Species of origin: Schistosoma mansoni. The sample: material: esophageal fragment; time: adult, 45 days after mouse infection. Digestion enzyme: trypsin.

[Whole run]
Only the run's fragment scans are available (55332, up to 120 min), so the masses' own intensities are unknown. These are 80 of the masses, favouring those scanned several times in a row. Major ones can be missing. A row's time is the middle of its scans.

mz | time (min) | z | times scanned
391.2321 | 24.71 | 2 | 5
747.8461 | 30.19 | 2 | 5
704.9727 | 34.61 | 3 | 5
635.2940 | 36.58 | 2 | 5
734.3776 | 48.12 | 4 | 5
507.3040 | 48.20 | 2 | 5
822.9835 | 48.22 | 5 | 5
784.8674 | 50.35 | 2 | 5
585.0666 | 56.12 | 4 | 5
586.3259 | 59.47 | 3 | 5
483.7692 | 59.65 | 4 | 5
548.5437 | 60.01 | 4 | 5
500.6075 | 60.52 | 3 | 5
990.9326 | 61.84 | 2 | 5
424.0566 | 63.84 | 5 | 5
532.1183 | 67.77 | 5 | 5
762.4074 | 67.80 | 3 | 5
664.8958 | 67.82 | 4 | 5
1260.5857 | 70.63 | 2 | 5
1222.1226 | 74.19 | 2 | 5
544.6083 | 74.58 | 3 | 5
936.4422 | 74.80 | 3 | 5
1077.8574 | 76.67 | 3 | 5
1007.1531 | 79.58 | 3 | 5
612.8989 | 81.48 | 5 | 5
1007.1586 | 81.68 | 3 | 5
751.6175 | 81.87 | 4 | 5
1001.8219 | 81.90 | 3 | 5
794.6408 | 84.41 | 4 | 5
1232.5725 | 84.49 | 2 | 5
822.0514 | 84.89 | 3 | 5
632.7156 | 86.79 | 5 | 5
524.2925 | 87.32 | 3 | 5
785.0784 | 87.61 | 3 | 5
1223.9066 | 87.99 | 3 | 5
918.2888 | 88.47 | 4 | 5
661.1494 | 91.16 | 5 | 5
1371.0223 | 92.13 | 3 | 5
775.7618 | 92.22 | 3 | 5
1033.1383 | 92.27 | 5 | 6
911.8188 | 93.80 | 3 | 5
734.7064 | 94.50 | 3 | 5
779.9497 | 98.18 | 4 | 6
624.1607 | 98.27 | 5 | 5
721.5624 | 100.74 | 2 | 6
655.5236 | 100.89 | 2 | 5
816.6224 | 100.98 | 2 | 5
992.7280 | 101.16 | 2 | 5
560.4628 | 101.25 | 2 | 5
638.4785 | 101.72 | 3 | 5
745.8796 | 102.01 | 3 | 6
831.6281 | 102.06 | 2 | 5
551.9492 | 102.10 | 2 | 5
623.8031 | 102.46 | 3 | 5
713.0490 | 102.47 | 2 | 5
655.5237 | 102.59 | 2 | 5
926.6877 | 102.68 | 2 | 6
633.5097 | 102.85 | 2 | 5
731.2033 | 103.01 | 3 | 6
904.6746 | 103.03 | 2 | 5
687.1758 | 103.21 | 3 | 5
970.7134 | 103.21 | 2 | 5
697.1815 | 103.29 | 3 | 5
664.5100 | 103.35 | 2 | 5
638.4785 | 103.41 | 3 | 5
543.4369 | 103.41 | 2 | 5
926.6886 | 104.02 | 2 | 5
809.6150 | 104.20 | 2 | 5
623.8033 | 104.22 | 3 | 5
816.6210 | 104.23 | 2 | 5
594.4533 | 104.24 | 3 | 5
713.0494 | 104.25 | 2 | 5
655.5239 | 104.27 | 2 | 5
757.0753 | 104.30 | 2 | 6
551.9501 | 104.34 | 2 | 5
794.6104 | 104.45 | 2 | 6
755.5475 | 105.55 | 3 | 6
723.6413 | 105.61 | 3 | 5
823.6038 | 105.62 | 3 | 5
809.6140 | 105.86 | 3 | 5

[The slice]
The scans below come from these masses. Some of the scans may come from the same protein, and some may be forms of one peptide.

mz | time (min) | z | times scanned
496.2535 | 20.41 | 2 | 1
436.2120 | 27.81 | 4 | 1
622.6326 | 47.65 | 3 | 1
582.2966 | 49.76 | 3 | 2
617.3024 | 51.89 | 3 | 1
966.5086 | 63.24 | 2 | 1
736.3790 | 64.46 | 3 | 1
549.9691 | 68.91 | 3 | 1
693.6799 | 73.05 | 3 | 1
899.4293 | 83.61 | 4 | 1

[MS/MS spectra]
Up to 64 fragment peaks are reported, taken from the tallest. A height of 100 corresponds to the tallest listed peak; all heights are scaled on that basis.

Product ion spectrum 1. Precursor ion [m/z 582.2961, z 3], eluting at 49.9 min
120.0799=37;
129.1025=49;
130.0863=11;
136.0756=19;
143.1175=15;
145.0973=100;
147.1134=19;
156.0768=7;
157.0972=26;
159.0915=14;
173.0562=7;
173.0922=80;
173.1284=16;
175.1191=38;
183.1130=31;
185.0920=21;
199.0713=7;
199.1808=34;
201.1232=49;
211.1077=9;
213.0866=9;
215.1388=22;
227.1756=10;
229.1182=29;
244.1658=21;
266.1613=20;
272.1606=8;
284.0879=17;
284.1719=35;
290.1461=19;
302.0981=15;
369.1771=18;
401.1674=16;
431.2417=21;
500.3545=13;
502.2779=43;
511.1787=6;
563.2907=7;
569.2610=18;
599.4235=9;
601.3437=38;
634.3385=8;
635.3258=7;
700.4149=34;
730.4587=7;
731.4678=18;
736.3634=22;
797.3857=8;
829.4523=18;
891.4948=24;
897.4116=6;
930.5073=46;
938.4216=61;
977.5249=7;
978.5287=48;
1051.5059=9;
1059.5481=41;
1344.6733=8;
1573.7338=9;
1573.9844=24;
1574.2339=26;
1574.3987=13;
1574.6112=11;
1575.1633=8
Candidates: {"TAVEGDIETEVVAFHK": "confident, 99%"}
Source protein: Peptidase_M16 domain-containing protein (A0A5K4FD16)
What each peak is: 120.0799 is immonium F, 129.1025 is y1-H2O, 130.0863 is y1-NH3, 145.0973 is a2, 147.1134 is y1, 173.0922 is b2, 244.1658 is a3, 266.1613 is y2-H2O, 272.1606 is b3, 284.0879 is EGD-H2O internal, 284.1719 is y2, 302.0981 is EGD internal, 401.1674 is VEGD internal, 431.2417 is y3, 502.2779 is y4, 601.3437 is y5, 635.3258 is y11-H2O(2+), 700.4149 is y6, 829.4523 is y7, 930.5073 is y8, 1059.5481 is y9, 1344.6733 is y12

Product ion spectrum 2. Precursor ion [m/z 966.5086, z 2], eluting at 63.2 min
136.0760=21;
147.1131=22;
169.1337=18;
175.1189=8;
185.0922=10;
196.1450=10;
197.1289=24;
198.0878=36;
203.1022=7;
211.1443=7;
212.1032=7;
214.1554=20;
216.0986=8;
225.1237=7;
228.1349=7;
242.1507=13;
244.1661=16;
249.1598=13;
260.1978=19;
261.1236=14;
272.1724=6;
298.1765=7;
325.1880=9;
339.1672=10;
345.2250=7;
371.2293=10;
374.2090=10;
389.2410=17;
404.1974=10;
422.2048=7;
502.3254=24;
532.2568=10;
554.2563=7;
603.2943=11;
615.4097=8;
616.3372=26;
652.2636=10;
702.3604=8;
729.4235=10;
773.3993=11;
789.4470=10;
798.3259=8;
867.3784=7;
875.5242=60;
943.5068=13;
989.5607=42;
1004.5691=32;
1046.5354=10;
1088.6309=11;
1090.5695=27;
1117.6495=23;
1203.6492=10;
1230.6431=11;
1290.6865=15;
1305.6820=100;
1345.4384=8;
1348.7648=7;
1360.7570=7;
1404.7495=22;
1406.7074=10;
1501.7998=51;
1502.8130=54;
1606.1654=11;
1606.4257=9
Candidates: {"LYIDHSLFGIAVAGAC(cam)PK": "confident, 99%"}
Source protein: Peptidase_M16 domain-containing protein (A0A5K4FD16)
What each peak is: 136.0760 is immonium Y, 147.1131 is y1, 244.1661 is y2, 249.1598 is a2, 404.1974 is y3, 532.2568 is y5, 603.2943 is y6, 702.3604 is y7, 773.3993 is y8, 943.5068 is y10, 1046.5354 is b9, 1090.5695 is y11, 1203.6492 is y12, 1230.6431 is b11, 1290.6865 is y13
Further peaks fit a co-eluting peptide: QLNTDNEIEPYIIEIK (2+), giving 242.1507 is b2, 260.1978 is y2, 389.2410 is y3, 502.3254 is y4, 615.4097 is y5, 875.5242 is y7, 1004.5691 is y8, 1117.6495 is y9

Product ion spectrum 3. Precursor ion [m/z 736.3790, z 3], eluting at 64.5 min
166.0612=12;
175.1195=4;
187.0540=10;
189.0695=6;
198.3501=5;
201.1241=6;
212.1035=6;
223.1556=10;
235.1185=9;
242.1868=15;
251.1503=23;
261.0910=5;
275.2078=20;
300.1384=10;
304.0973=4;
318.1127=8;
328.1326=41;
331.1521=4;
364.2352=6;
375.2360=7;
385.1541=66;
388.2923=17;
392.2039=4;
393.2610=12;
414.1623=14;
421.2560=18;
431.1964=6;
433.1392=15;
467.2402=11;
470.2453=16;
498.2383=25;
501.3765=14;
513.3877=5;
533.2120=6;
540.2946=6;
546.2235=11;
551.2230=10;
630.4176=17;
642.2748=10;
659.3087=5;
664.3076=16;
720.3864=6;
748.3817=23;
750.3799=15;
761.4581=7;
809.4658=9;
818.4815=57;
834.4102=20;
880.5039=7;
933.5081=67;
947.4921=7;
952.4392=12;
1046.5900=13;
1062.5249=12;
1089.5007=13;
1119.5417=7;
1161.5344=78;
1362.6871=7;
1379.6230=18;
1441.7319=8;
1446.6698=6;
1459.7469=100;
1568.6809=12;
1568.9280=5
Candidates: {"C(pyrocam)ALGIIHPNSDIDGMEILKK": "leaning, 70%"}
Source protein: Peptidase_M16 domain-containing protein (A0A5K4FD16), if the peptide is right
What each peak is: 187.0540 is a2, 189.0695 is GM internal, 212.1035 is PN internal, 223.1556 is IH-CO internal, 235.1185 is HP internal, 242.1868 is LK internal, 251.1503 is IH internal, 261.0910 is ME internal, 275.2078 is y2, 300.1384 is a3, 304.0973 is DGM internal, 318.1127 is GME internal, 328.1326 is b3, 364.2352 is IIH internal, 385.1541 is b4, 388.2923 is y3, 414.1623 is PNSD internal, 421.2560 is GIIH internal, 431.1964 is GMEI internal, 433.1392 is DGME internal, 470.2453 is a5, 498.2383 is b5, 501.3765 is y4, 630.4176 is y5, 642.2748 is PNSDID internal, 720.3864 is a7, 748.3817 is b7, 761.4581 is y6, 818.4815 is y7, 933.5081 is y8, 1046.5900 is y9, 1161.5344 is b11, 1362.6871 is y12, 1441.7319 is y13-H2O, 1446.6698 is b14, 1459.7469 is y13

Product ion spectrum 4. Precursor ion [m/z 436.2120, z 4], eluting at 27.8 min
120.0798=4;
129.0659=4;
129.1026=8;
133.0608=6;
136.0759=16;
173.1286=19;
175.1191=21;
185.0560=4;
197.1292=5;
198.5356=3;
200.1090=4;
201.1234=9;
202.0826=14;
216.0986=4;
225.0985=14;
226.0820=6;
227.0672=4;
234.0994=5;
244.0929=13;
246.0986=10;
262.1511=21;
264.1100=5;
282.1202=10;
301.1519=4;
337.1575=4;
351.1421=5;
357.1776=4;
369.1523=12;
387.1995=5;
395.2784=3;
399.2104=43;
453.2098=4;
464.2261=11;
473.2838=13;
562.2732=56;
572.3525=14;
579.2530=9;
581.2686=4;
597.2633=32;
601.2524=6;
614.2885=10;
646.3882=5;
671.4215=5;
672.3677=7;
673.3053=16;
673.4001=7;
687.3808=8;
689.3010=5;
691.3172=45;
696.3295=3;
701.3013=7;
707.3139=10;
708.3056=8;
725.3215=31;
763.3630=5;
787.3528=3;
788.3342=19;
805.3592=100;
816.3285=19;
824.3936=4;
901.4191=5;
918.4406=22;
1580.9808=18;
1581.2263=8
Candidates: {"VGSHSIDQINEYHSR": "confident, 99%"}
Source protein: Peptidase_M16 domain-containing protein (A0A5K4FD16)
What each peak is: 129.1026 is a2, 136.0759 is immonium Y, 173.1286 is SI-CO internal, 175.1191 is y1, 200.1090 is y3(2+), 201.1234 is SI internal, 216.0986 is DQ-CO internal, 225.0985 is SH internal, 244.0929 is DQ internal, 262.1511 is y2, 264.1100 is GSH-H2O internal, 282.1202 is GSH internal, 337.1575 is y5-H2O(2+), 357.1776 is IDQ internal, 369.1523 is GSHS internal, 399.2104 is y3, 453.2098 is HSID internal, 562.2732 is y4, 581.2686 is y9(2+), 673.3053 is y5-H2O, 691.3172 is y5, 696.3295 is b7, 787.3528 is y6-H2O, 788.3342 is y6-NH3, 805.3592 is y6, 824.3936 is b8, 901.4191 is y7-NH3, 918.4406 is y7

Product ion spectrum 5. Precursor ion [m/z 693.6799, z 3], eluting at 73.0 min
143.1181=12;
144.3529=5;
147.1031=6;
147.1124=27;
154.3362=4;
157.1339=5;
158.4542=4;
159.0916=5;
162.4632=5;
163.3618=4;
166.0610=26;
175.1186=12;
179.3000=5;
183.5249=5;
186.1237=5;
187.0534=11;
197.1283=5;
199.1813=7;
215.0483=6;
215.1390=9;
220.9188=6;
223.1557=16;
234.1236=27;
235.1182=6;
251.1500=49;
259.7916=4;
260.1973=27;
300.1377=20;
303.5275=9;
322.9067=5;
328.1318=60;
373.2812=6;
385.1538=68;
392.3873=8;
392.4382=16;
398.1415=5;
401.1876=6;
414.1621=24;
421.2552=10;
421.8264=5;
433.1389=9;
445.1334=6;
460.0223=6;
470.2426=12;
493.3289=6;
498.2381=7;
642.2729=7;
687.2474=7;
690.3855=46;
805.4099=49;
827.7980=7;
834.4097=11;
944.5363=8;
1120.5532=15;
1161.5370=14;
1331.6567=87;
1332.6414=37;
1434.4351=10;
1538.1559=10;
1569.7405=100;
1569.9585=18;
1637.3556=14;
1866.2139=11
Candidates: {"C(pyrocam)ALGIIHPNSDIDGMEILK": "leaning, 75%"}
Source protein: Peptidase_M16 domain-containing protein (A0A5K4FD16), if the peptide is right
What each peak is: 147.1124 is y1, 187.0534 is a2, 215.0483 is b2, 223.1557 is IH-CO internal, 235.1182 is HP internal, 251.1500 is IH internal, 260.1973 is y2, 300.1377 is a3, 328.1318 is b3, 373.2812 is y3, 385.1538 is b4, 414.1621 is PNSD internal, 421.2552 is GIIH internal, 433.1389 is DGME internal, 470.2426 is a5, 498.2381 is b5, 642.2729 is PNSDID internal, 690.3855 is y6, 805.4099 is y7, 1120.5532 is y10, 1161.5370 is b11, 1331.6567 is y12

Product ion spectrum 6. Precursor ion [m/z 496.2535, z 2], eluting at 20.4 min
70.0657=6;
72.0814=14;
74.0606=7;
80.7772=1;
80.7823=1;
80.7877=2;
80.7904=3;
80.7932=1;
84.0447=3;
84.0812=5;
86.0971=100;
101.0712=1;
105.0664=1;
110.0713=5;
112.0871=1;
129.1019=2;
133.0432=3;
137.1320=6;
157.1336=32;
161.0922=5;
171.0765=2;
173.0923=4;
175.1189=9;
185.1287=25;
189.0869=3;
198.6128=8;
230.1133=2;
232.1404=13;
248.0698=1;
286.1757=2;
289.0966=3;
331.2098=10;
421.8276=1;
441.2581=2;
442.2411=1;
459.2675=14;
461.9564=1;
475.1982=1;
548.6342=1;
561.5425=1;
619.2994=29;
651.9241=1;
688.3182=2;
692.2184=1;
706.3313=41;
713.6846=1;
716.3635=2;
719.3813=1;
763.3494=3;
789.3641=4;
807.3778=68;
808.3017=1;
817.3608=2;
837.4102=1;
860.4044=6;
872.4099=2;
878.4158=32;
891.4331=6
Candidates: {"IATSC(cam)QVGR": "confident, 99%"}
Source protein: Peptidase_M16 domain-containing protein (A0A5K4FD16)
What each peak is: 72.0814 is immonium V, 74.0606 is immonium T, 84.0447 is immonium Q-NH3, 86.0971 is immonium L/I, 101.0712 is immonium Q, 112.0871 is immonium R-NH3, 133.0432 is immonium C(cam), 157.1336 is a2, 161.0922 is TS-CO internal, 171.0765 is TS-H2O internal, 173.0923 is AT internal, 175.1189 is y1, 185.1287 is b2, 189.0869 is TS internal, 232.1404 is y2, 248.0698 is SC(cam) internal, 286.1757 is b3, 289.0966 is C(cam)Q internal, 331.2098 is y3, 441.2581 is y4-H2O, 442.2411 is y4-NH3, 459.2675 is y4, 475.1982 is SC(cam)QV internal, 619.2994 is y5, 688.3182 is y6-H2O, 706.3313 is y6, 789.3641 is y7-H2O, 807.3778 is y7, 860.4044 is y8-H2O, 878.4158 is y8

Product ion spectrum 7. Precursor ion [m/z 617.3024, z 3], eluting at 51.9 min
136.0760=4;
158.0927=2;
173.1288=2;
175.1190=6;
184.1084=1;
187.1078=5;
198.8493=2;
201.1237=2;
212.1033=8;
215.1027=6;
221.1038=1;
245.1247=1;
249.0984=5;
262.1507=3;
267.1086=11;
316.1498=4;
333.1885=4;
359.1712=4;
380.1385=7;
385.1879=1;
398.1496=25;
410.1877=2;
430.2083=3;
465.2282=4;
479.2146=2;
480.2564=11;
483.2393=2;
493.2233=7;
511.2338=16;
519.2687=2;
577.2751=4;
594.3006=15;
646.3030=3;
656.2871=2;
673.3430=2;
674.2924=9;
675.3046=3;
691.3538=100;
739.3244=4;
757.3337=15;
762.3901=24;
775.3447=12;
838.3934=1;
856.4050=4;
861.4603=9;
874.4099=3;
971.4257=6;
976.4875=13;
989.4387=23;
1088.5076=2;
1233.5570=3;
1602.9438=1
Candidates: {"EHMIYTVDVAPNFASR": "confident, 99%"}
Source protein: Peptidase_M16 domain-containing protein (A0A5K4FD16)
What each peak is: 136.0760 is immonium Y, 158.0927 is y1-NH3, 173.1288 is TV-CO internal, 175.1190 is y1, 184.1084 is PN-CO internal, 187.1078 is VD-CO internal, 201.1237 is TV internal, 212.1033 is PN internal, 215.1027 is VD internal, 245.1247 is y2-NH3, 249.0984 is b2-H2O, 262.1507 is y2, 267.1086 is b2, 316.1498 is TVD internal, 333.1885 is y3, 359.1712 is PNF internal, 380.1385 is b3-H2O, 398.1496 is b3, 430.2083 is APNF internal, 479.2146 is YTVD internal, 480.2564 is y4, 483.2393 is a4, 493.2233 is b4-H2O, 511.2338 is b4, 577.2751 is y5-NH3, 594.3006 is y5, 646.3030 is a5, 656.2871 is b5-H2O, 673.3430 is y6-H2O, 674.2924 is b5, 691.3538 is y6, 757.3337 is b6-H2O, 762.3901 is y7, 775.3447 is b6, 838.3934 is b15(2+), 856.4050 is b7-H2O, 861.4603 is y8, 874.4099 is b7, 971.4257 is b8-H2O, 976.4875 is y9, 989.4387 is b8, 1088.5076 is b9

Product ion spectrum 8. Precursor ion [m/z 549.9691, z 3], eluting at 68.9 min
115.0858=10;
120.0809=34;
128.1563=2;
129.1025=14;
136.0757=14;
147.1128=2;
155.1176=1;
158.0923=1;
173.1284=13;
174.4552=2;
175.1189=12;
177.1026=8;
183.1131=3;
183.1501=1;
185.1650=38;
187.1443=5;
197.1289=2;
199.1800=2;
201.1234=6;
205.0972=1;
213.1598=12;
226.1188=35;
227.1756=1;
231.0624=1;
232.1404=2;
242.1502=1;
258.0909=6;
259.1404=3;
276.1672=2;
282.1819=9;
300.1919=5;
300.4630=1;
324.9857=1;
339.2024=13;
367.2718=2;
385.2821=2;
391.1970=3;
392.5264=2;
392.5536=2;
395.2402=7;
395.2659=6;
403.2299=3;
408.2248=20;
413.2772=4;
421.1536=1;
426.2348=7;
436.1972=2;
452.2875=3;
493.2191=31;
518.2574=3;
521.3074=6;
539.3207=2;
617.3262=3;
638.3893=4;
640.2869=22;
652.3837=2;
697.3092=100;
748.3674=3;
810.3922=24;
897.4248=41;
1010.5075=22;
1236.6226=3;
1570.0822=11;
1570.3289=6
Candidates: {"LVSLPQLSLGFGC(cam)TR": "confident, 99%"}
Source protein: Peptidase_M16 domain-containing protein (A0A5K4FD16)
What each peak is: 120.0809 is immonium F, 158.0923 is y1-NH3, 173.1284 is SL-CO internal, 175.1189 is y1, 177.1026 is GF-CO internal, 183.1131 is SL-H2O internal, 185.1650 is a2, 201.1234 is SL internal, 205.0972 is GF internal, 213.1598 is b2, 226.1188 is PQ internal, 242.1502 is QL internal, 259.1404 is y2-NH3, 276.1672 is y2, 282.1819 is b3-H2O, 300.1919 is b3, 339.2024 is LPQ internal, 385.2821 is a4, 395.2659 is b4-H2O, 413.2772 is b4, 426.2348 is SLPQ internal, 436.1972 is y3, 452.2875 is LPQL internal, 493.2191 is y4, 539.3207 is PQLSL internal, 638.3893 is b6, 640.2869 is y5, 697.3092 is y6, 810.3922 is y7, 897.4248 is y8, 1010.5075 is y9

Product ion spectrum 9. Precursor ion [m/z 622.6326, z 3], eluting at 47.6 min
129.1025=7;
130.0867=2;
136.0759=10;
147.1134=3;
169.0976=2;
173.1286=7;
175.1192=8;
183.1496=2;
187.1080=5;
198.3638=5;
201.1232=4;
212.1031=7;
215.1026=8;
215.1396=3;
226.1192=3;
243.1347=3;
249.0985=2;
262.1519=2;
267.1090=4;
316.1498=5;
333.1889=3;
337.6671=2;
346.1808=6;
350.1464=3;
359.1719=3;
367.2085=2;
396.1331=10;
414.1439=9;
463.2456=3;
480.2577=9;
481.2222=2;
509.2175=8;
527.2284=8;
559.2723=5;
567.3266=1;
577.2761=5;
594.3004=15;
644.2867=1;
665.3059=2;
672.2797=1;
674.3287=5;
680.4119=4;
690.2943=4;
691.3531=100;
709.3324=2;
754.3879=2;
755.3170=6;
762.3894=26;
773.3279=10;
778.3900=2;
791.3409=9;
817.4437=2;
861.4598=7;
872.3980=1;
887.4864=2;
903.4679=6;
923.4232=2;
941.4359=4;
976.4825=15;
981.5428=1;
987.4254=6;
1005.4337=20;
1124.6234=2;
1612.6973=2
Relative to scan 7, this peptide measures about 15.99 Da heavier. Shared peaks include scan 7's y2, y3, y4, y5, y6, y7, y8 and y9. Moved by the same mass: scan 7's b3 to 414.1439, b4 to 527.2284, b5 to 690.2943, b6 to 791.3409, b8 to 1005.4337.
Candidates: {"EHM(ox)IYTVDVAPNFASR": "confident, 99%"}
Source protein: Peptidase_M16 domain-containing protein (A0A5K4FD16)
What each peak is: 136.0759 is immonium Y, 169.0976 is AP internal, 173.1286 is TV-CO internal, 175.1192 is y1, 187.1080 is VD-CO internal, 201.1232 is TV internal, 212.1031 is PN internal, 215.1026 is VD internal, 249.0985 is b2-H2O, 262.1519 is y2, 267.1090 is b2, 316.1498 is TVD internal, 333.1889 is y3, 337.6671 is y6-NH3(2+), 346.1808 is y6(2+), 350.1464 is b3-CH4SO, 359.1719 is PNF internal, 396.1331 is b3-H2O, 414.1439 is b3, 480.2577 is y4, 509.2175 is b4-H2O, 527.2284 is b4, 577.2761 is y5-NH3, 594.3004 is y5, 672.2797 is b5-H2O, 674.3287 is y6-NH3, 690.2943 is b5, 691.3531 is y6, 762.3894 is y7, 773.3279 is b6-H2O, 791.3409 is b6, 861.4598 is y8, 872.3980 is b7-H2O, 941.4359 is b8-CH4SO, 976.4825 is y9, 987.4254 is b8-H2O, 1005.4337 is b8

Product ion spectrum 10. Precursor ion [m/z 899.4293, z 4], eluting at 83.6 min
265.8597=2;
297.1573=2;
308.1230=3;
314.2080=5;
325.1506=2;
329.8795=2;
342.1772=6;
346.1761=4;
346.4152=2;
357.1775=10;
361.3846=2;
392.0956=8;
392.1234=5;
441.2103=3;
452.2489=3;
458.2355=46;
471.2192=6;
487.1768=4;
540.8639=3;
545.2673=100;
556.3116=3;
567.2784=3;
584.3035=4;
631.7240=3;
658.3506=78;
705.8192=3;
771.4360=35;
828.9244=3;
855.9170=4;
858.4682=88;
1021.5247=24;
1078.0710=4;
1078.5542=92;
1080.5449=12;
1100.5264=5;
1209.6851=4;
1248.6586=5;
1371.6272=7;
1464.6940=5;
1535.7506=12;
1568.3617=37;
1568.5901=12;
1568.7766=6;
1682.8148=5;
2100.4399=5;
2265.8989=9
Candidates: {"NLNELGMELLHEAAFGTSDSGC(cam)GLGYSLISPADR": "fairly confident, 90%"}
Source protein: Peptidase_M16 domain-containing protein (A0A5K4FD16)
What each peak is: 308.1230 is GYS internal, 314.2080 is SLI internal, 325.1506 is b3-NH3, 342.1772 is b3, 357.1775 is LNE internal, 441.2103 is y4-NH3, 458.2355 is y4, 471.2192 is b4, 545.2673 is y5, 556.3116 is a5, 567.2784 is b5-NH3, 584.3035 is b5, 658.3506 is y6, 771.4360 is y7, 858.4682 is y8, 1021.5247 is y9, 1078.5542 is y10, 1248.6586 is y12, 1535.7506 is b14, 1682.8148 is b15

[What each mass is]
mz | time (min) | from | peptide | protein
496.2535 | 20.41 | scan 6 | IATSC(cam)QVGR | Peptidase_M16 domain-containing protein (A0A5K4FD16)
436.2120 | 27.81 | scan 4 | VGSHSIDQINEYHSR | Peptidase_M16 domain-containing protein (A0A5K4FD16)
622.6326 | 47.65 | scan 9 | EHM(ox)IYTVDVAPNFASR | Peptidase_M16 domain-containing protein (A0A5K4FD16)
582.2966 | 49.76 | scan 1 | TAVEGDIETEVVAFHK | Peptidase_M16 domain-containing protein (A0A5K4FD16)
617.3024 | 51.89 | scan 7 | EHMIYTVDVAPNFASR | Peptidase_M16 domain-containing protein (A0A5K4FD16)
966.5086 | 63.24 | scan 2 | LYIDHSLFGIAVAGAC(cam)PK | Peptidase_M16 domain-containing protein (A0A5K4FD16)
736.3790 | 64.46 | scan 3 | C(pyrocam)ALGIIHPNSDIDGMEILKK (uncertain) | Peptidase_M16 domain-containing protein (A0A5K4FD16), if the peptide is right
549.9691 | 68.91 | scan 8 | LVSLPQLSLGFGC(cam)TR | Peptidase_M16 domain-containing protein (A0A5K4FD16)
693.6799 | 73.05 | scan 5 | C(pyrocam)ALGIIHPNSDIDGMEILK (uncertain) | Peptidase_M16 domain-containing protein (A0A5K4FD16), if the peptide is right
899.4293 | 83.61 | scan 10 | NLNELGMELLHEAAFGTSDSGC(cam)GLGYSLISPADR | Peptidase_M16 domain-containing protein (A0A5K4FD16)

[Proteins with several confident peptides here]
- Scans 1, 2, 4, 6, 7, 8, 9 and 10: 7 peptides of Peptidase_M16 domain-containing protein (A0A5K4FD16). These scans cover residues 20-28, 43-57, 114-129, 167-215 and 320-353 of its 465 residues. Scans 3 and 5 may belong here too.